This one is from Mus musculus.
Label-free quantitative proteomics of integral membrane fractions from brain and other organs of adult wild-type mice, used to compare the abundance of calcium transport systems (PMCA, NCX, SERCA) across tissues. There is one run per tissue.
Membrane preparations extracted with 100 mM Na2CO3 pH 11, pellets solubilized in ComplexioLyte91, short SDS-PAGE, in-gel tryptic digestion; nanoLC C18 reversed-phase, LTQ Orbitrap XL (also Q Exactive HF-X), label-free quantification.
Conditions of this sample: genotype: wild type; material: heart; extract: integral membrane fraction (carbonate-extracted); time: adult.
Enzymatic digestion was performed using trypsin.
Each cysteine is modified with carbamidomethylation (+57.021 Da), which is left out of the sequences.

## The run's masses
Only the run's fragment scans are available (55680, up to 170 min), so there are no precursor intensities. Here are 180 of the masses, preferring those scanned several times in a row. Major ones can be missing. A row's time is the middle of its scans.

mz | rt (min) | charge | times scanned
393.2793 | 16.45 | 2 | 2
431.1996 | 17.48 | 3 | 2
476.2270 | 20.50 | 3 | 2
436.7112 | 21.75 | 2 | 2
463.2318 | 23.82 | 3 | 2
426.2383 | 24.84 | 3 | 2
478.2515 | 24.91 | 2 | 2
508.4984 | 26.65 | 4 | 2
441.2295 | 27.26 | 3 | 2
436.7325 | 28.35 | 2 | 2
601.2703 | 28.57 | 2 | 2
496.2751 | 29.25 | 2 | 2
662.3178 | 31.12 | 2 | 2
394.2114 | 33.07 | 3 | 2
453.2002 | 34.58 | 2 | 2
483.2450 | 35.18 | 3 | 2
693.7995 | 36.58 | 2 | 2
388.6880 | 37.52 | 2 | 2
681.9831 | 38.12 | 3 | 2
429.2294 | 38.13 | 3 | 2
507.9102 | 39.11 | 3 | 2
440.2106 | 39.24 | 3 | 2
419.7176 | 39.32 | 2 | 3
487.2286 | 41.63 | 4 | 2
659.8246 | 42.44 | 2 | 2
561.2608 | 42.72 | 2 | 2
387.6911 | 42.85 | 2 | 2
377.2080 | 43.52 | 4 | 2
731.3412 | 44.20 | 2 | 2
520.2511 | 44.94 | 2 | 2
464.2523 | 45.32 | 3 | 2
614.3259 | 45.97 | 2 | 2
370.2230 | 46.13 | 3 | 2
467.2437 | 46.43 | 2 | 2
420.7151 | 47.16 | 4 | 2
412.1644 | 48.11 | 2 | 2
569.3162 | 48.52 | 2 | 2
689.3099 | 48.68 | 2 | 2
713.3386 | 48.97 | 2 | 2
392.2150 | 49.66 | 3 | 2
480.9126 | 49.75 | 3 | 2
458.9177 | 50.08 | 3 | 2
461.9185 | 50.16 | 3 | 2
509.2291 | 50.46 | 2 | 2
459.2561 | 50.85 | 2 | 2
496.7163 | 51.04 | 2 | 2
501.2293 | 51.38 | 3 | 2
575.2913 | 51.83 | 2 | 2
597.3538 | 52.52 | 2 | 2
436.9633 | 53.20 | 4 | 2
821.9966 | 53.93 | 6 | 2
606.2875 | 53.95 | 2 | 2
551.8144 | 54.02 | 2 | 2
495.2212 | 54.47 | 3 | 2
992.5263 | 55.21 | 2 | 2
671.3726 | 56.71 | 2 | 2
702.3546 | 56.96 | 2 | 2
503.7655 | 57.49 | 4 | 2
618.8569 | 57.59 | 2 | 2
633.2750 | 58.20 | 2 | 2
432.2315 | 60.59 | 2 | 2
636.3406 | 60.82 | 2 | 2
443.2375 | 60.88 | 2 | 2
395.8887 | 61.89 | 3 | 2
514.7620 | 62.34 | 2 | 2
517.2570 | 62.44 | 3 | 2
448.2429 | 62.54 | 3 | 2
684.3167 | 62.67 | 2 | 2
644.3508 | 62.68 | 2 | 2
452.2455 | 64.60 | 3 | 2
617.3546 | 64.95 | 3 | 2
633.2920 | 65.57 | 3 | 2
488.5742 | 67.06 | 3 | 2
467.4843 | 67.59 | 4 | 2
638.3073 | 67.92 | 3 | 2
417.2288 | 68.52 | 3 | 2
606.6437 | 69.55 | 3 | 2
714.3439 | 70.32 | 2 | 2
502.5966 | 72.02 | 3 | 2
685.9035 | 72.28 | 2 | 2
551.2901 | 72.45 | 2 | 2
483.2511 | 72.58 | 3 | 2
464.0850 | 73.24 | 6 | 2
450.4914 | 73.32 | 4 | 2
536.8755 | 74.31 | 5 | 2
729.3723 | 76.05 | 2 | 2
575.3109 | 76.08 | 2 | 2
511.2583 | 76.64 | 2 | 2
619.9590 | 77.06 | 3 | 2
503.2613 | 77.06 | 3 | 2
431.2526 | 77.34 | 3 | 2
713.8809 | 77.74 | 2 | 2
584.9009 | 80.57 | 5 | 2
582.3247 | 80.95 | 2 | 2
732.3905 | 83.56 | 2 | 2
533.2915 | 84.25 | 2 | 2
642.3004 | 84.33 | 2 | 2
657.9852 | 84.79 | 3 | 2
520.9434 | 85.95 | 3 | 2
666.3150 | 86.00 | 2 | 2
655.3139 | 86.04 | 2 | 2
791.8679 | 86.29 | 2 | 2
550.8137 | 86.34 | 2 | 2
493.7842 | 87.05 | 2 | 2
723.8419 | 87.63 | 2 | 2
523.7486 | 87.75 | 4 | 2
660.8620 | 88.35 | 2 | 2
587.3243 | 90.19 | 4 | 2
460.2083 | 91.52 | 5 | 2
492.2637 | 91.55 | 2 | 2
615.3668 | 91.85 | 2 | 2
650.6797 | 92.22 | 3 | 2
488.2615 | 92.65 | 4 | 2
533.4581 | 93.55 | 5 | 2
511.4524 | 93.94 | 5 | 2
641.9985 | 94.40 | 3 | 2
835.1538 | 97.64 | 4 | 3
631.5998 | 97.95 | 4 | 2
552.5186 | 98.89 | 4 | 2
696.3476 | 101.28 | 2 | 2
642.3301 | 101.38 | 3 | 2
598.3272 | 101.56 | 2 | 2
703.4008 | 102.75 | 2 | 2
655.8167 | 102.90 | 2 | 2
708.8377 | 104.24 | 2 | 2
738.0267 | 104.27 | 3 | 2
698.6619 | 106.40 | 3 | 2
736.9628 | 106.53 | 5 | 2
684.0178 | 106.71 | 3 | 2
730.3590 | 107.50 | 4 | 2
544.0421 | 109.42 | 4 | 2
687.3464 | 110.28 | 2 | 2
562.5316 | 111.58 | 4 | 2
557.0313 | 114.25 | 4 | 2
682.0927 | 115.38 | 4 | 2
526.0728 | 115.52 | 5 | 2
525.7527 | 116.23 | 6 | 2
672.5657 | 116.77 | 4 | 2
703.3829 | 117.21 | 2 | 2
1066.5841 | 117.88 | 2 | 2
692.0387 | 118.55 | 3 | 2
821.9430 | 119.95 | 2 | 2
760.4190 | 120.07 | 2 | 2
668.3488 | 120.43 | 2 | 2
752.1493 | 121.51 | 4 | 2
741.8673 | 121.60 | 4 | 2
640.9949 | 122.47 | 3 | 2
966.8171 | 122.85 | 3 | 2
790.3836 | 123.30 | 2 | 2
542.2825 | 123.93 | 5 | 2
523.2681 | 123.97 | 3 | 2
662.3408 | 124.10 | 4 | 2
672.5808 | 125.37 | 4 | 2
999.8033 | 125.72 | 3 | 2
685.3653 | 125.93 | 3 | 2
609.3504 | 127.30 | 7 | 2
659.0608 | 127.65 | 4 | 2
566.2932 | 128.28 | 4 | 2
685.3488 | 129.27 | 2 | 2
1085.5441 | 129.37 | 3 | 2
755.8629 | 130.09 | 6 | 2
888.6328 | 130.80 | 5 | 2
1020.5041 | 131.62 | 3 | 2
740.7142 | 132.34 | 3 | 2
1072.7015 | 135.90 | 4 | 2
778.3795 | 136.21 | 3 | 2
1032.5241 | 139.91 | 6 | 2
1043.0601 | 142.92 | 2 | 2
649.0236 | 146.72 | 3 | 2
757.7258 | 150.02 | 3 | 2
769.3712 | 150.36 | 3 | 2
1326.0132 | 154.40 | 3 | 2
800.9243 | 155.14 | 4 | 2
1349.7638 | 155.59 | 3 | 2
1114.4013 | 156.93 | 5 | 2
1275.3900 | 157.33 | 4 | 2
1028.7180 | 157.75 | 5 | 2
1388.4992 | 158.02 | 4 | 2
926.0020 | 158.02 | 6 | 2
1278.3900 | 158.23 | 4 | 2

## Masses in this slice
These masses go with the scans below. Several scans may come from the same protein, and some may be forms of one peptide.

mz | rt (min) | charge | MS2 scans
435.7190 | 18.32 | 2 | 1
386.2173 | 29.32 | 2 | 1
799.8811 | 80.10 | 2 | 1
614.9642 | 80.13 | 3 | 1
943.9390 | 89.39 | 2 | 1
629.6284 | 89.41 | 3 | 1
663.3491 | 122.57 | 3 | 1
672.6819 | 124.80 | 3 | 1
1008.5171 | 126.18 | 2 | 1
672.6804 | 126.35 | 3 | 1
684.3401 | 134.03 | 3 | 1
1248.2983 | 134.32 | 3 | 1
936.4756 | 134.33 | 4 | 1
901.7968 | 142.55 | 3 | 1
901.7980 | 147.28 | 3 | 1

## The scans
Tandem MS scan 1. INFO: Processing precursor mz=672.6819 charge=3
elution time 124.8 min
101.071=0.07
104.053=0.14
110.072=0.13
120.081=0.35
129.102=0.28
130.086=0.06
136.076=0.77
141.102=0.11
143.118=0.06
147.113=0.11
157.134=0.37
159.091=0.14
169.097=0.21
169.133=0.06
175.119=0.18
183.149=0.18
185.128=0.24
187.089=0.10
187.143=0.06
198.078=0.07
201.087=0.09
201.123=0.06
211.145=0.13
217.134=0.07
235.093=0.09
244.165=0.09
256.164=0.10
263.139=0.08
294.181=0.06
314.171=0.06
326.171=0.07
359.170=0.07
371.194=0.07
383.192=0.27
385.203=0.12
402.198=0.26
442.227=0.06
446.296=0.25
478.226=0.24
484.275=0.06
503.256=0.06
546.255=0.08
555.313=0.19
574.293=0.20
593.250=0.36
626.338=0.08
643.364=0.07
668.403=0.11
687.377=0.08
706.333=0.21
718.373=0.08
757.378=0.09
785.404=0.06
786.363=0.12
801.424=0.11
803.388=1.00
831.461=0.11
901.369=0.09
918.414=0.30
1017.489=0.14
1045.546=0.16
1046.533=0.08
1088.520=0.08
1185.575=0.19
Leading candidate: AIAELGIYPAVDPLDSTS(+27.99)R
Certainty: 0.35
Not ruled out: AIAELGIYPAVDPLDS(+27.99)TSR, probability 0.35; AIAELGIYPAVDPLDST(+27.99)SR, probability 0.20
Positional isomers that this scan does not fully resolve.
Protein: ATP synthase F(1) complex catalytic subunit beta, mitochondrial (Atp5f1b, P56480)
Peak annotations for the leading candidate: 175.119 (y1); 478.226 (y4); 593.250 (y5); 706.333 (y6); 803.388 (y7); 402.198 (y7^2); 918.414 (y8); 1017.489 (y9); 1088.520 (y10); 1185.575 (y11); 185.128 (b2); 256.164 (b3); 385.203 (b4); 555.313 (b6); 668.403 (b7); 831.461 (b8); 786.363 (y7-NH3); 157.134 (a2); 141.102 (int. PA-CO); 169.097 (int. PA); 183.149 (int. PL-CO); 201.087 (int. AE); 211.145 (int. PL); 314.171 (int. IAE); 326.171 (int. DPL); 371.194 (int. AELG); 383.192 (int. PAVD); 136.076 (imm. Y)

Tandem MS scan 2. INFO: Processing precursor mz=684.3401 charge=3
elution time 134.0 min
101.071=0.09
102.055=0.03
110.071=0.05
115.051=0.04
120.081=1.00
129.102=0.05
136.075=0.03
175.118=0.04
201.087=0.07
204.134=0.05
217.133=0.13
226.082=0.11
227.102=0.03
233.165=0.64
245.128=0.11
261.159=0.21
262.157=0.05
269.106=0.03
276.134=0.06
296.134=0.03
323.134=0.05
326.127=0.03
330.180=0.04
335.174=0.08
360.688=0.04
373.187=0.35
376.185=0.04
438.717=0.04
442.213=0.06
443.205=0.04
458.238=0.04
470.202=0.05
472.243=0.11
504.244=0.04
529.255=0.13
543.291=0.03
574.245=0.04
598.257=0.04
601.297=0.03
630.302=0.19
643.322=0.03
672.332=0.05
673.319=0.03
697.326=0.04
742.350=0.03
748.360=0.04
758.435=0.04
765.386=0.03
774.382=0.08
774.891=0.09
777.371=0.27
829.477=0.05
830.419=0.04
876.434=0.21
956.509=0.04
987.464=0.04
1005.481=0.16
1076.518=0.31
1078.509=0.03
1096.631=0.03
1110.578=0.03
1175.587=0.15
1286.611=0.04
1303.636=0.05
Leading candidate: FLS(+27.99)QPFQVAEVFTGHMGK
Certainty: 0.85
Protein: ATP synthase F(1) complex catalytic subunit beta, mitochondrial (Atp5f1b, P56480)
Peak annotations: 204.134 (y2); 335.174 (y3); 529.255 (y5); 630.302 (y6); 777.371 (y7); 438.717 (y8^2); 1005.481 (y9); 1076.518 (y10); 1303.636 (y12); 774.382 (y14^2); 261.159 (b2); 376.185 (b3); 504.244 (b4); 601.297 (b5); 748.360 (b6); 129.102 (y1-H2O); 987.464 (y9-H2O); 1286.611 (y12-NH3); 643.322 (y12-H2O^2); 765.386 (y14-H2O^2); 233.165 (a2); 201.087 (int. AE); 217.133 (int. PF-CO); 245.128 (int. PF); 269.106 (int. HM); 276.134 (int. FQ); 296.134 (int. TGH); 326.127 (int. GHM); 373.187 (int. QPF); 443.205 (int. FTGH); 543.291 (int. PFQVA); 672.332 (int. PFQVAE); 101.071 (imm. Q); 102.055 (imm. E); 110.071 (imm. H); 120.081 (imm. F); 774.891 (y14^2 iso1)

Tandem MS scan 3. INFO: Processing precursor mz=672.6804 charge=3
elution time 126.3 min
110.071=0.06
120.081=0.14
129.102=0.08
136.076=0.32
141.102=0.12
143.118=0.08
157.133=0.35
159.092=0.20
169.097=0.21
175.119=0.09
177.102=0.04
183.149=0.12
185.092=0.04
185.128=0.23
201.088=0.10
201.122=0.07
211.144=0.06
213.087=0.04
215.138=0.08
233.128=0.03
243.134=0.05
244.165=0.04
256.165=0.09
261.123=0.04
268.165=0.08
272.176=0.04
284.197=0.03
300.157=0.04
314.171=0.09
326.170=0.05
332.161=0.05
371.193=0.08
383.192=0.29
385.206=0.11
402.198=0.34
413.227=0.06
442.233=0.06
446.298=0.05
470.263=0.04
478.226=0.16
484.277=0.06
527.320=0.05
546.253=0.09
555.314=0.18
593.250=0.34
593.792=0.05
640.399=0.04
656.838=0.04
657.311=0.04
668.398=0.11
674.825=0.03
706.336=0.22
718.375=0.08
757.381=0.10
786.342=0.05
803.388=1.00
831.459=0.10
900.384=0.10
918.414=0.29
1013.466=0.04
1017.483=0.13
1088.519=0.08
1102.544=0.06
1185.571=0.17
Leading candidate: AIAELGIYPAVDPLDSTS(+27.99)R
Certainty: 0.35
Not ruled out: AIAELGIYPAVDPLDS(+27.99)TSR, probability 0.35; AIAELGIYPAVDPLDST(+27.99)SR, probability 0.20
Positional isomers that this scan does not fully resolve.
Protein: ATP synthase F(1) complex catalytic subunit beta, mitochondrial (Atp5f1b, P56480)
Peak annotations for the leading candidate: 175.119 (y1); 478.226 (y4); 593.250 (y5); 706.336 (y6); 803.388 (y7); 402.198 (y7^2); 918.414 (y8); 1017.483 (y9); 1088.519 (y10); 1185.571 (y11); 674.825 (y12^2); 185.128 (b2); 256.165 (b3); 385.206 (b4); 555.314 (b6); 668.398 (b7); 831.459 (b8); 157.133 (a2); 527.320 (a6); 640.399 (a7); 141.102 (int. PA-CO); 169.097 (int. PA); 183.149 (int. PL-CO); 185.092 (int. DP-CO); 201.088 (int. AE); 211.144 (int. PL); 213.087 (int. DP); 215.138 (int. EL-CO); 233.128 (int. YP-CO); 243.134 (int. EL); 261.123 (int. YP); 268.165 (int. PAV); 284.197 (int. LGI); 300.157 (int. ELG); 314.171 (int. IAE); 326.170 (int. DPL); 332.161 (int. YPA); 371.193 (int. AELG); 383.192 (int. PAVD); 136.076 (imm. Y)

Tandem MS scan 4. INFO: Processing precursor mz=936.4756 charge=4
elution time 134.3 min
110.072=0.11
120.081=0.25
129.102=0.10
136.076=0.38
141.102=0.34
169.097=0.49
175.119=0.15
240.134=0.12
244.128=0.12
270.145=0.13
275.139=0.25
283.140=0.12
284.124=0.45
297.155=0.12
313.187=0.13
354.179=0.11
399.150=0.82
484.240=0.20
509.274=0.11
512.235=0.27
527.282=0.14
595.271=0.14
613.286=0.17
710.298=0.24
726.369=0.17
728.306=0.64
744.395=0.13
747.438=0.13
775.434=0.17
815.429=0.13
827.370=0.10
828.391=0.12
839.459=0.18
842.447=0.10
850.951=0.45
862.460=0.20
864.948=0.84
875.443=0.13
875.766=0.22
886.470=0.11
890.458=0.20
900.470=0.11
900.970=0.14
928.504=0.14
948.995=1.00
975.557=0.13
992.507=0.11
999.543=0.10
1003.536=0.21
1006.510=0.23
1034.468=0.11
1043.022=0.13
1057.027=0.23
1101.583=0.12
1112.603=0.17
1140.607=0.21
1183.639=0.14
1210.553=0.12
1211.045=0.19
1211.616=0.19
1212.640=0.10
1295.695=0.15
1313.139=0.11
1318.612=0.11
Leading candidate: GSITSVQAIYVPADDLTDPAPAT(+27.99)TFAHLDATTVLSR
Certainty: 0.15
Not ruled out: GSITSVQAIYVPADDLTDPAPATT(+27.99)FAHLDATTVLSR, probability 0.15
Positional isomers that this scan does not fully resolve.
Protein: ATP synthase F(1) complex catalytic subunit beta, mitochondrial (Atp5f1b, P56480), if the peptide is right
Peak annotations for the leading candidate: 175.119 (y1); 747.438 (y7); 862.460 (y8); 975.557 (y9); 1112.603 (y10); 1183.639 (y11); 864.948 (y16^2); 900.470 (y17^2); 948.995 (y18^2); 1006.510 (y19^2); 1057.027 (y20^2); 875.443 (y25^3); 744.395 (b8); 240.134 (b3-H2O); 527.282 (b6-H2O); 726.369 (b8-H2O); 839.459 (b9-H2O); 1101.583 (b11-H2O); 284.124 (int. PAD); 313.187 (int. QAI); 399.150 (int. PADD); 512.235 (int. PADDL); 613.286 (int. PADDLT); 110.072 (imm. H); 120.081 (imm. F); 136.076 (imm. Y); 900.970 (y17^2 iso1)

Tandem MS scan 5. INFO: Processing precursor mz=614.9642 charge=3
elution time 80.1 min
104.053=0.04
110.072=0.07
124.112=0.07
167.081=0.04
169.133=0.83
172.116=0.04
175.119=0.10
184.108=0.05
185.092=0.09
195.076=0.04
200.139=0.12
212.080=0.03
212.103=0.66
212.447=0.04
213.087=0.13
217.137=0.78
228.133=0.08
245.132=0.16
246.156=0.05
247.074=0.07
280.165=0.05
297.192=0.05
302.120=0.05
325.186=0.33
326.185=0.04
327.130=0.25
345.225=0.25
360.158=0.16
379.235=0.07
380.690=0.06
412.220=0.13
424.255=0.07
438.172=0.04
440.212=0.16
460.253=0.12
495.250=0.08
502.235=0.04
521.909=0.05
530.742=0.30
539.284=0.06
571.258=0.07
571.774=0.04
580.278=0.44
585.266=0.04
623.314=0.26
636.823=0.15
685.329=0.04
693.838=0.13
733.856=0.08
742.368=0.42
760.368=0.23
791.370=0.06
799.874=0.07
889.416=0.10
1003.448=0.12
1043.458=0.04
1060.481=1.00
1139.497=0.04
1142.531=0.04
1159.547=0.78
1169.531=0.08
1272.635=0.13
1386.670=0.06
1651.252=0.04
Leading candidate: IMDPNIVGNEHYDVAR
Certainty: 0.99
Protein: ATP synthase F(1) complex catalytic subunit beta, mitochondrial (Atp5f1b, P56480)
Peak annotations: 175.119 (y1); 246.156 (y2); 345.225 (y3); 460.253 (y4); 623.314 (y5); 760.368 (y6); 380.690 (y6^2); 889.416 (y7); 1003.448 (y8); 502.235 (y8^2); 1060.481 (y9); 530.742 (y9^2); 1159.547 (y10); 580.278 (y10^2); 1272.635 (y11); 636.823 (y11^2); 1386.670 (y12); 693.838 (y12^2); 742.368 (y13^2); 495.250 (y13^3); 799.874 (y14^2); 245.132 (b2); 360.158 (b3); 571.258 (b5); 1043.458 (y9-NH3); 1142.531 (y10-NH3); 685.329 (y12-NH3^2); 733.856 (y13-NH3^2); 791.370 (y14-NH3^2); 217.137 (a2); 184.108 (int. PN-CO); 185.092 (int. DP-CO); 200.139 (int. NI-CO); 212.103 (int. PN); 213.087 (int. DP); 228.133 (int. NI); 247.074 (int. MD); 325.186 (int. PNI); 327.130 (int. DPN); 424.255 (int. PNIV); 438.172 (int. GNEH); 440.212 (int. DPNI); 104.053 (imm. M); 110.072 (imm. H)

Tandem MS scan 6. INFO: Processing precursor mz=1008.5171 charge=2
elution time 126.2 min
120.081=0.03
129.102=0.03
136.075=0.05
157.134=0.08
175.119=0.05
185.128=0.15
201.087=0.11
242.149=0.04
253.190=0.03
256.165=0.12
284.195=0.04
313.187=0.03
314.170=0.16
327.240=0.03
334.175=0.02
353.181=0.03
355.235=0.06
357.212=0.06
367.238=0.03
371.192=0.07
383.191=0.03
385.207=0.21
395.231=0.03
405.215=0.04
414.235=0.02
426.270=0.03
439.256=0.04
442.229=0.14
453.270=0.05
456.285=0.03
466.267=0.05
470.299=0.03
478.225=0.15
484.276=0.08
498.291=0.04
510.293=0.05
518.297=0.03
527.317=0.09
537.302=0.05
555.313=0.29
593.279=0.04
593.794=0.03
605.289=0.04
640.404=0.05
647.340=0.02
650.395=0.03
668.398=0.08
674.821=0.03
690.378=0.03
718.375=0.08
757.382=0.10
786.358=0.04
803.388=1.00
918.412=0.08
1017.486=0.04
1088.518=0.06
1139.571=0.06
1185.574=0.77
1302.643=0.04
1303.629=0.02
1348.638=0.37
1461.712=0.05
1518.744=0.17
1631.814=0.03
Leading candidate: AIAELGIYPAVDPLDSTS(+27.99)R
Certainty: 0.35
Not ruled out: AIAELGIYPAVDPLDS(+27.99)TSR, probability 0.35; AIAELGIYPAVDPLDST(+27.99)SR, probability 0.20
Positional isomers that this scan does not fully resolve.
Protein: ATP synthase F(1) complex catalytic subunit beta, mitochondrial (Atp5f1b, P56480)
Peak annotations for the leading candidate: 175.119 (y1); 478.225 (y4); 803.388 (y7); 918.412 (y8); 1017.486 (y9); 1088.518 (y10); 1185.574 (y11); 1348.638 (y12); 674.821 (y12^2); 1461.712 (y13); 1518.744 (y14); 1631.814 (y15); 185.128 (b2); 256.165 (b3); 385.207 (b4); 498.291 (b5); 555.313 (b6); 668.398 (b7); 786.358 (y7-NH3); 537.302 (b6-H2O); 157.134 (a2); 357.212 (a4); 470.299 (a5); 527.317 (a6); 640.404 (a7); 201.087 (int. AE); 284.195 (int. LGI); 314.170 (int. IAE); 334.175 (int. GIY); 371.192 (int. AELG); 383.191 (int. PAVD); 136.075 (imm. Y)

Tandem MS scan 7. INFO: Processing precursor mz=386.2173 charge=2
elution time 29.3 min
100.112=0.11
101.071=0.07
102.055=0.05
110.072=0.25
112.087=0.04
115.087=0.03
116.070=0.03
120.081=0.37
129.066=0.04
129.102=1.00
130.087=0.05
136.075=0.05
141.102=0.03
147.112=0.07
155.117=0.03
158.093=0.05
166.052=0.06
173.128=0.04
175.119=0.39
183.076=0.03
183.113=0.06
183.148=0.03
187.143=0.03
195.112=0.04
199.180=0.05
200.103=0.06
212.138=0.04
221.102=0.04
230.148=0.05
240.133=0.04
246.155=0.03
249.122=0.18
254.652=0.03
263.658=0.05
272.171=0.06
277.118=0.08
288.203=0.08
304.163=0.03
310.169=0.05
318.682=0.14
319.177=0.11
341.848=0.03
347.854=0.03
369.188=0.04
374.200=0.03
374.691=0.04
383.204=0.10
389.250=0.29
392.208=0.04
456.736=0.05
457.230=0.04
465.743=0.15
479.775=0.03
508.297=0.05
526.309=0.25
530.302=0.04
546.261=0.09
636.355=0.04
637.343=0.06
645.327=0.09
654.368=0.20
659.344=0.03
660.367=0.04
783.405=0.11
Leading candidate: not identified

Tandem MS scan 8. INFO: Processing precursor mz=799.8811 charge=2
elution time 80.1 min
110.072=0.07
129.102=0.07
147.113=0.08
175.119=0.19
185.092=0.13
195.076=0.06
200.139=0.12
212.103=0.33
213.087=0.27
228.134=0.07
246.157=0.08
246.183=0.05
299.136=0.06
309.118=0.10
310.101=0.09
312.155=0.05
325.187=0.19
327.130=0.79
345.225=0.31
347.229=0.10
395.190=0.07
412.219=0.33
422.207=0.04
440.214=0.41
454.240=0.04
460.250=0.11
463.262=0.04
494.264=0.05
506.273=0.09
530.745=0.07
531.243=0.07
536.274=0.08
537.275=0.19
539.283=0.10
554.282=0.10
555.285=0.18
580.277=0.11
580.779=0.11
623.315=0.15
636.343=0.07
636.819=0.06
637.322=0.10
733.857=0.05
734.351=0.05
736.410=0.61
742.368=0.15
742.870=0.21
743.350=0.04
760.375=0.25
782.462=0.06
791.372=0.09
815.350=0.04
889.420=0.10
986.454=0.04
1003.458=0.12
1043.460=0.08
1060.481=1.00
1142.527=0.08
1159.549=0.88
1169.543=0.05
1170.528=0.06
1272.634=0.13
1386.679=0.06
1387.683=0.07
Relative to scan 5, the neutral mass is about 244.12 Da lighter. Shared peaks include scan 5's y9, y9^2, y10, y10^2, y11, y11^2, y12 and y13^2. Shifted by that mass: that scan's b5 to 327.130 (b3 here).
Leading candidate: DPNIVGNEHYDVAR
Certainty: 0.99
Protein: ATP synthase F(1) complex catalytic subunit beta, mitochondrial (Atp5f1b, P56480)
Peak annotations: 175.119 (y1); 246.157 (y2); 345.225 (y3); 460.250 (y4); 623.315 (y5); 760.375 (y6); 889.420 (y7); 1003.458 (y8); 1060.481 (y9); 530.745 (y9^2); 1159.549 (y10); 580.277 (y10^2); 1272.634 (y11); 636.819 (y11^2); 1386.679 (y12); 742.368 (y13^2); 213.087 (b2); 327.130 (b3); 440.214 (b4); 539.283 (b5); 743.350 (y6-NH3); 1043.460 (y9-NH3); 1142.527 (y10-NH3); 733.857 (y13-NH3^2); 195.076 (b2-H2O); 309.118 (b3-H2O); 310.101 (b3-NH3); 422.207 (b4-H2O); 185.092 (a2); 299.136 (a3); 412.219 (a4); 791.372 (prec-NH3^2); 200.139 (int. NI-CO); 212.103 (int. PN); 228.134 (int. NI); 325.187 (int. PNI); 110.072 (imm. H); 531.243 (y9^2 iso1); 580.779 (y10^2 iso1); 742.870 (y13^2 iso1); 1387.683 (y12 iso1)

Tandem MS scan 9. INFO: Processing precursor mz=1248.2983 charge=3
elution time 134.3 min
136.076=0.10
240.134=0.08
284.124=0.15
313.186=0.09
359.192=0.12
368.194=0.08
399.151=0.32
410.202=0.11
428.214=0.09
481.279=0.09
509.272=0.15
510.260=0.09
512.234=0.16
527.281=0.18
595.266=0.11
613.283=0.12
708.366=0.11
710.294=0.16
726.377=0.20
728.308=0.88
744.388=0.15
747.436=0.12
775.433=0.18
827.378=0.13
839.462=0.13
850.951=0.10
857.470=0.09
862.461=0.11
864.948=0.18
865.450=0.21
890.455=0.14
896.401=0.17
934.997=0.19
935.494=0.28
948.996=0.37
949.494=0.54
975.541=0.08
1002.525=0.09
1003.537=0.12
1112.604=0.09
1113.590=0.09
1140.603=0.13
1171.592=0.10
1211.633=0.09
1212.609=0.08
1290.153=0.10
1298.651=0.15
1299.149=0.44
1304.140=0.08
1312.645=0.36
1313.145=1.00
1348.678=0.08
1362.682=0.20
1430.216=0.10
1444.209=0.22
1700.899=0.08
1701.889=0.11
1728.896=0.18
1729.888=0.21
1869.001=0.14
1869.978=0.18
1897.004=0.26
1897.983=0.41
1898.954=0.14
Leading candidate: GSITSVQAIYVPADDLTDPAPATTFAHLDATTVLS(+27.99)R
Certainty: 0.15
Not ruled out: GSITSVQAIYVPADDLTDPAPATTFAHLDAT(+27.99)TVLSR, probability 0.10; GSITSVQAIYVPADDLTDPAPATTFAHLDATT(+27.99)VLSR, probability 0.10
Positional isomers that this scan does not fully resolve.
Protein: ATP synthase F(1) complex catalytic subunit beta, mitochondrial (Atp5f1b, P56480), if the peptide is right
Peak annotations for the leading candidate: 775.433 (y7); 890.455 (y8); 1003.537 (y9); 1140.603 (y10); 1211.633 (y11); 1728.896 (y16); 864.948 (y16^2); 1897.004 (y18); 948.996 (y18^2); 1113.590 (y21^2); 1312.645 (y25^2); 359.192 (b4); 744.388 (b8); 857.470 (b9); 1304.140 (y25-NH3^2); 240.134 (b3-H2O); 428.214 (b5-H2O); 527.281 (b6-H2O); 726.377 (b8-H2O); 839.462 (b9-H2O); 1002.525 (b10-H2O); 284.124 (int. PAD); 313.186 (int. QAI); 399.151 (int. PADD); 512.234 (int. PADDL); 613.283 (int. PADDLT); 136.076 (imm. Y); 865.450 (y16^2 iso1); 949.494 (y18^2 iso1); 1313.145 (y25^2 iso1); 1729.888 (y16 iso1)

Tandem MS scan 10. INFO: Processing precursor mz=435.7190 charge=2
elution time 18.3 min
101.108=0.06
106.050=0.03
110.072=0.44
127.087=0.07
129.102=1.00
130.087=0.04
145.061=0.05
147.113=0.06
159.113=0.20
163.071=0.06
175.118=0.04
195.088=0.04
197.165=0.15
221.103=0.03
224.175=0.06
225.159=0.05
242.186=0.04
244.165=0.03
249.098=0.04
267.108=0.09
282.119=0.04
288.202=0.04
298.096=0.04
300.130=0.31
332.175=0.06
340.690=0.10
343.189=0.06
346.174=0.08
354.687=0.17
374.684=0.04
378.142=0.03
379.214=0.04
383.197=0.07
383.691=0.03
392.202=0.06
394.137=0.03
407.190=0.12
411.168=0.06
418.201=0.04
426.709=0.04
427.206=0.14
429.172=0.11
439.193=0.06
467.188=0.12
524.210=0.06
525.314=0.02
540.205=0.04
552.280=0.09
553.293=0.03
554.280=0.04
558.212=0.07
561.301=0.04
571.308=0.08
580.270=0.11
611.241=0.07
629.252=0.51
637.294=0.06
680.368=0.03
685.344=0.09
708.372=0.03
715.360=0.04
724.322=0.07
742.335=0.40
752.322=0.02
Leading candidate: KLAEEHGS
Certainty: 0.99
Protein: ATP synthase F(1) complex catalytic subunit beta, mitochondrial (Atp5f1b, P56480)
Peak annotations: 106.050 (y1); 163.071 (y2); 300.130 (y3); 429.172 (y4); 558.212 (y5); 629.252 (y6); 742.335 (y7); 242.186 (b2); 571.308 (b5); 708.372 (b6); 354.687 (b6^2); 383.197 (b7^2); 145.061 (y2-H2O); 282.119 (y3-H2O); 540.205 (y5-H2O); 611.241 (y6-H2O); 724.322 (y7-H2O); 224.175 (b2-H2O); 225.159 (b2-NH3); 553.293 (b5-H2O); 554.280 (b5-NH3); 346.174 (b6-NH3^2); 374.684 (b7-NH3^2); 101.108 (a1); 680.368 (a6); 426.709 (prec-H2O^2); 427.206 (prec-NH3^2); 195.088 (int. HG); 249.098 (int. EH-H2O); 267.108 (int. EH); 467.188 (int. AEEH); 110.072 (imm. H)

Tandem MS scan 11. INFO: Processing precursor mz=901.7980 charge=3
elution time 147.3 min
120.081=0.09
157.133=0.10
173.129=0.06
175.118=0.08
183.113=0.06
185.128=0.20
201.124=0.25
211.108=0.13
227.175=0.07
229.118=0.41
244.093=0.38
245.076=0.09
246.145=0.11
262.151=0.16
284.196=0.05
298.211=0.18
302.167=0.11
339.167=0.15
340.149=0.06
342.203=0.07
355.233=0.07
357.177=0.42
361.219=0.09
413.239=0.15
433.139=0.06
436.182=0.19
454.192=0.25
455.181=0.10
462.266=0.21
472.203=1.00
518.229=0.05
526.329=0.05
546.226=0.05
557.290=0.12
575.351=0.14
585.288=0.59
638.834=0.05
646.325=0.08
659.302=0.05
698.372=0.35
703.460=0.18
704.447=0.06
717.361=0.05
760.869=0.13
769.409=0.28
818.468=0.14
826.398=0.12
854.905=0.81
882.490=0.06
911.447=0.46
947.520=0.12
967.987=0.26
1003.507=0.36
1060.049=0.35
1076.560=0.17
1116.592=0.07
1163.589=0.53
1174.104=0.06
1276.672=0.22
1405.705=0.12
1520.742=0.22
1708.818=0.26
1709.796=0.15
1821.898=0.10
Leading candidate: (+27.99)-SLQDIIAILGMDELSEEDKLTVSR
Certainty: 0.75
Not ruled out: S(+27.99)LQDIIAILGMDELSEEDKLTVSR, probability 0.15
Positional isomers that this scan does not fully resolve.
Protein: ATP synthase F(1) complex catalytic subunit beta, mitochondrial (Atp5f1b, P56480)
Peak annotations for the leading candidate: 175.118 (y1); 262.151 (y2); 361.219 (y3); 462.266 (y4); 575.351 (y5); 818.468 (y7); 947.520 (y8); 1076.560 (y9); 1163.589 (y10); 1276.672 (y11); 638.834 (y11^2); 1405.705 (y12); 1520.742 (y13); 760.869 (y13^2); 826.398 (y14^2); 1708.818 (y15); 854.905 (y15^2); 1821.898 (y16); 911.447 (y16^2); 967.987 (y17^2); 1003.507 (y18^2); 1060.049 (y19^2); 1116.592 (y20^2); 1174.104 (y21^2); 229.118 (b2); 357.177 (b3); 472.203 (b4); 585.288 (b5); 698.372 (b6); 769.409 (b7); 882.490 (b8); 211.108 (b2-H2O); 339.167 (b3-H2O); 340.149 (b3-NH3); 454.192 (b4-H2O); 455.181 (b4-NH3); 201.124 (a2); 557.290 (a5); 157.133 (int. IA-CO); 185.128 (int. IA); 227.175 (int. II); 244.093 (int. QD); 245.076 (int. DE); 284.196 (int. ILG); 298.211 (int. IIA); 342.203 (int. DII); 355.233 (int. AILG); 413.239 (int. DIIA); 433.139 (int. GMDE)

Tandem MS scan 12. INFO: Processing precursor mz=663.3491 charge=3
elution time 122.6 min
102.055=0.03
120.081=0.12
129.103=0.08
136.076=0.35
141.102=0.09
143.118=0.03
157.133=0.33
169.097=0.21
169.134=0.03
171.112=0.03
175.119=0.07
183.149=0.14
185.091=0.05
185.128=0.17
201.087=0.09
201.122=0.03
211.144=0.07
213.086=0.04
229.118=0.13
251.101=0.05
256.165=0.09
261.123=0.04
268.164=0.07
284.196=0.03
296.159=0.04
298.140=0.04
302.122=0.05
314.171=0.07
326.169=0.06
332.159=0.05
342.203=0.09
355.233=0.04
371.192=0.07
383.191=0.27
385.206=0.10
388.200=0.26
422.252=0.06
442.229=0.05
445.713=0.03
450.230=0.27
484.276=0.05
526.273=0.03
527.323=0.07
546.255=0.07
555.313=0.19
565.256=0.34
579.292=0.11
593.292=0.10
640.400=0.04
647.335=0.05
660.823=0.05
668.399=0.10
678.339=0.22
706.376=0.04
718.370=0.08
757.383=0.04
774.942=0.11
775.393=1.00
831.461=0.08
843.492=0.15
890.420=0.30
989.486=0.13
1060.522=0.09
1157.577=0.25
Leading candidate: AIAELGIYPAVDPLDSTSR
Certainty: 0.99
Protein: ATP synthase F(1) complex catalytic subunit beta, mitochondrial (Atp5f1b, P56480)
Peak annotations: 175.119 (y1); 450.230 (y4); 565.256 (y5); 678.339 (y6); 775.393 (y7); 388.200 (y7^2); 890.420 (y8); 445.713 (y8^2); 989.486 (y9); 1060.522 (y10); 1157.577 (y11); 579.292 (y11^2); 660.823 (y12^2); 185.128 (b2); 256.165 (b3); 385.206 (b4); 555.313 (b6); 668.399 (b7); 831.461 (b8); 757.383 (y7-H2O); 157.133 (a2); 640.400 (a7); 141.102 (int. PA-CO); 143.118 (int. LG-CO); 169.097 (int. PA); 171.112 (int. LG); 183.149 (int. PL-CO); 185.091 (int. DP-CO); 201.087 (int. AE); 201.122 (int. LD-CO); 211.144 (int. PL); 213.086 (int. DP); 229.118 (int. LD); 261.123 (int. YP); 268.164 (int. PAV); 284.196 (int. LGI); 296.159 (int. IAE-H2O); 314.171 (int. IAE); 326.169 (int. DPL); 332.159 (int. YPA); 371.192 (int. AELG); 383.191 (int. PAVD); 102.055 (imm. E); 136.076 (imm. Y)

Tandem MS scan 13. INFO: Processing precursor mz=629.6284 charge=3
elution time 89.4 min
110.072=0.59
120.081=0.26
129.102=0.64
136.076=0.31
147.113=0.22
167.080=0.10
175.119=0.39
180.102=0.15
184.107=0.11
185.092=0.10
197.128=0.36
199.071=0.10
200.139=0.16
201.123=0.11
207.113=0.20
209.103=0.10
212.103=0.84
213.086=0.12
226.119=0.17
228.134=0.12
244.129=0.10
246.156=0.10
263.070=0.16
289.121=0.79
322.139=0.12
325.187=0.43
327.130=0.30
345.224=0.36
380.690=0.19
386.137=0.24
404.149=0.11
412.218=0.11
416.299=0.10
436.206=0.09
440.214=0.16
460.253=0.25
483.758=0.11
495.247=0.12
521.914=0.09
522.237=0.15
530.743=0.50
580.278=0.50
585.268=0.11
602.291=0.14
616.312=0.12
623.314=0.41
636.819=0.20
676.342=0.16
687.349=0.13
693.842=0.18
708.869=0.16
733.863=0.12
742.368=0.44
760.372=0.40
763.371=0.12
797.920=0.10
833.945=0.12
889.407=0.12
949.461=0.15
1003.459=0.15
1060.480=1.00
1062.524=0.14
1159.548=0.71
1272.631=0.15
Compared with scan 5, the neutral mass is about 43.99 Da heavier. Recurring here: scan 5's y9^2, y10, y10^2, y11, y11^2, y12^2, y13^2 and y13^3. Moved by the same mass: scan 5's b2 to 289.121, b3 to 404.149.
Leading candidate: (+27.99)-IM(+15.99)DPNIVGNEHYDVAR
Certainty: 0.85
Protein: ATP synthase F(1) complex catalytic subunit beta, mitochondrial (Atp5f1b, P56480)
Peak annotations: 175.119 (y1); 246.156 (y2); 345.224 (y3); 460.253 (y4); 623.314 (y5); 760.372 (y6); 380.690 (y6^2); 889.407 (y7); 1003.459 (y8); 1060.480 (y9); 530.743 (y9^2); 1159.548 (y10); 580.278 (y10^2); 1272.631 (y11); 636.819 (y11^2); 693.842 (y12^2); 742.368 (y13^2); 495.247 (y13^3); 289.121 (b2); 404.149 (b3); 436.206 (y7-H2O^2); 386.137 (b3-H2O); 184.107 (int. PN-CO); 185.092 (int. DP-CO); 200.139 (int. NI-CO); 212.103 (int. PN); 213.086 (int. DP); 228.134 (int. NI); 263.070 (int. M(+15.99)D); 325.187 (int. PNI); 327.130 (int. DPN); 440.214 (int. DPNI); 110.072 (imm. H); 136.076 (imm. Y)

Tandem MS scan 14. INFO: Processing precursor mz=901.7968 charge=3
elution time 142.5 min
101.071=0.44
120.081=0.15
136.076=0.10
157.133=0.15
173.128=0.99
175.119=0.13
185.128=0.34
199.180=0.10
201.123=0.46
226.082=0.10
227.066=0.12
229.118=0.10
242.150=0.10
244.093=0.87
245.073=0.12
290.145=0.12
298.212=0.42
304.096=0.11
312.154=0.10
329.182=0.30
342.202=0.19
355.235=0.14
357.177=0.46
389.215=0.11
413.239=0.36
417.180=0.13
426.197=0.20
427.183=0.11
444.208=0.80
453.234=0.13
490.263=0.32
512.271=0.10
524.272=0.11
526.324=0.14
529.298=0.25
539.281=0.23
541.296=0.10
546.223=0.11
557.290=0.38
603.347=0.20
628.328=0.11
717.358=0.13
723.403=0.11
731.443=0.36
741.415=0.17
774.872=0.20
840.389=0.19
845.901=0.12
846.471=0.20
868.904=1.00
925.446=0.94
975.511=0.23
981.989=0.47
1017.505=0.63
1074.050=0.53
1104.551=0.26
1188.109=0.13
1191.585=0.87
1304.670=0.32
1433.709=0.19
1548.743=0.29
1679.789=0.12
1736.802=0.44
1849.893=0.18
Leading candidate: SLQDIIAILGMDELSEEDKLTVS(+27.99)R
Certainty: 0.90
Protein: ATP synthase F(1) complex catalytic subunit beta, mitochondrial (Atp5f1b, P56480)
Peak annotations: 175.119 (y1); 290.145 (y2); 389.215 (y3); 490.263 (y4); 603.347 (y5); 731.443 (y6); 846.471 (y7); 975.511 (y8); 1104.551 (y9); 1191.585 (y10); 1304.670 (y11); 1433.709 (y12); 717.358 (y12^2); 1548.743 (y13); 774.872 (y13^2); 1679.789 (y14); 840.389 (y14^2); 1736.802 (y15); 868.904 (y15^2); 1849.893 (y16); 925.446 (y16^2); 981.989 (y17^2); 1017.505 (y18^2); 1074.050 (y19^2); 1188.109 (y21^2); 201.123 (b2); 329.182 (b3); 444.208 (b4); 557.290 (b5); 741.415 (b7); 312.154 (b3-NH3); 426.197 (b4-H2O); 427.183 (b4-NH3); 539.281 (b5-H2O); 723.403 (b7-H2O); 173.128 (a2); 529.298 (a5); 157.133 (int. IA-CO); 185.128 (int. IA); 229.118 (int. DI); 242.150 (int. LQ); 244.093 (int. QD); 298.212 (int. IIA); 304.096 (int. GMD); 342.202 (int. DII); 355.235 (int. AILG); 357.177 (int. LQD); 413.239 (int. DIIA); 417.180 (int. LGMD); 101.071 (imm. Q)

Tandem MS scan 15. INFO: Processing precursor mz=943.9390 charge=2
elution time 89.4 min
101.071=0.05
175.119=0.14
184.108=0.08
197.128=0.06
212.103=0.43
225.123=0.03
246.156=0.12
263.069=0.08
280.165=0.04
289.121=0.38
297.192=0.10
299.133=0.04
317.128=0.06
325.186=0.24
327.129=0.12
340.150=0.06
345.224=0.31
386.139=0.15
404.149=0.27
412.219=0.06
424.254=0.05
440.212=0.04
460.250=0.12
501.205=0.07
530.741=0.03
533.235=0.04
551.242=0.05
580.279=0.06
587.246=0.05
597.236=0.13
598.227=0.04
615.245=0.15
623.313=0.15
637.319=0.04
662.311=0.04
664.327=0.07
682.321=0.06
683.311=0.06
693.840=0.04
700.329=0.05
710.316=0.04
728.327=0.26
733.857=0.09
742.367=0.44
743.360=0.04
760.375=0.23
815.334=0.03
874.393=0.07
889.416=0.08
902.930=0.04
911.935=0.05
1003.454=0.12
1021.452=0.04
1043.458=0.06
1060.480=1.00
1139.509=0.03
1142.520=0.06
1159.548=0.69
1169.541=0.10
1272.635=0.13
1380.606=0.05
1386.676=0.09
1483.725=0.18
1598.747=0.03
Same neutral mass as scan 13, at another charge and at about the same time. Shared peaks include that scan's y8, y9, y9^2, y10, y10^2, y11, y12^2 and y13^2.
Leading candidate: (+27.99)-IM(+15.99)DPNIVGNEHYDVAR
Certainty: 0.80
Protein: ATP synthase F(1) complex catalytic subunit beta, mitochondrial (Atp5f1b, P56480), if the peptide is right
Peak annotations: 175.119 (y1); 246.156 (y2); 345.224 (y3); 460.250 (y4); 623.313 (y5); 760.375 (y6); 889.416 (y7); 1003.454 (y8); 1060.480 (y9); 530.741 (y9^2); 1159.548 (y10); 580.279 (y10^2); 1272.635 (y11); 1386.676 (y12); 693.840 (y12^2); 1483.725 (y13); 742.367 (y13^2); 1598.747 (y14); 289.121 (b2); 404.149 (b3); 501.205 (b4); 615.245 (b5); 728.327 (b6); 1043.458 (y9-NH3); 1142.520 (y10-NH3); 733.857 (y13-NH3^2); 225.123 (b2-CH4SO); 340.150 (b3-CH4SO); 386.139 (b3-H2O); 551.242 (b5-CH4SO); 597.236 (b5-H2O); 664.327 (b6-CH4SO); 710.316 (b6-H2O); 587.246 (a5); 700.329 (a6); 911.935 (prec-CH4SO^2); 184.108 (int. PN-CO); 212.103 (int. PN); 263.069 (int. M(+15.99)D); 325.186 (int. PNI); 327.129 (int. DPN); 424.254 (int. PNIV); 440.212 (int. DPNI)

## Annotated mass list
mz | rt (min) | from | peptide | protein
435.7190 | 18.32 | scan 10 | KLAEEHGS | Atp5f1b
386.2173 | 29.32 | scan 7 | unknown | -
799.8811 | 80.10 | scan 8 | DPNIVGNEHYDVAR | Atp5f1b
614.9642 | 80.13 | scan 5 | IMDPNIVGNEHYDVAR | Atp5f1b
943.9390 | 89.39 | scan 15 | (+27.99)-IM(+15.99)DPNIVGNEHYDVAR (uncertain) | Atp5f1b, if the peptide is right
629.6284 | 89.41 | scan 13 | (+27.99)-IM(+15.99)DPNIVGNEHYDVAR | Atp5f1b
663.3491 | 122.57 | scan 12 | AIAELGIYPAVDPLDSTSR | Atp5f1b
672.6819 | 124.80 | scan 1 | AIAELGIYPAVDPLDSTS(+27.99)R (site uncertain) | Atp5f1b
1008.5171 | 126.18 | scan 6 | AIAELGIYPAVDPLDSTS(+27.99)R (site uncertain) | Atp5f1b
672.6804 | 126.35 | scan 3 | AIAELGIYPAVDPLDSTS(+27.99)R (site uncertain) | Atp5f1b
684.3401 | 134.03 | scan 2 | FLS(+27.99)QPFQVAEVFTGHMGK | Atp5f1b
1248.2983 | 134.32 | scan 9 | GSITSVQAIYVPADDLTDPAPATTFAHLDATTVLS(+27.99)R (only a guess) | Atp5f1b, if the peptide is right
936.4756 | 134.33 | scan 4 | GSITSVQAIYVPADDLTDPAPAT(+27.99)TFAHLDATTVLSR (only a guess) | Atp5f1b, if the peptide is right
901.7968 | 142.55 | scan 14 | SLQDIIAILGMDELSEEDKLTVS(+27.99)R | Atp5f1b
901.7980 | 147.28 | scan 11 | (+27.99)-SLQDIIAILGMDELSEEDKLTVSR (site uncertain) | Atp5f1b

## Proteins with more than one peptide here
- Scans 1, 2, 3, 5, 6, 8, 10, 11, 12, 13 and 14: 6 peptides of ATP synthase F(1) complex catalytic subunit beta, mitochondrial (Atp5f1b, P56480). These scans cover residues 388-422, 433-456, 463-480 and 522-529 of its 529 residues. Scans 4, 9 and 15 may belong here too.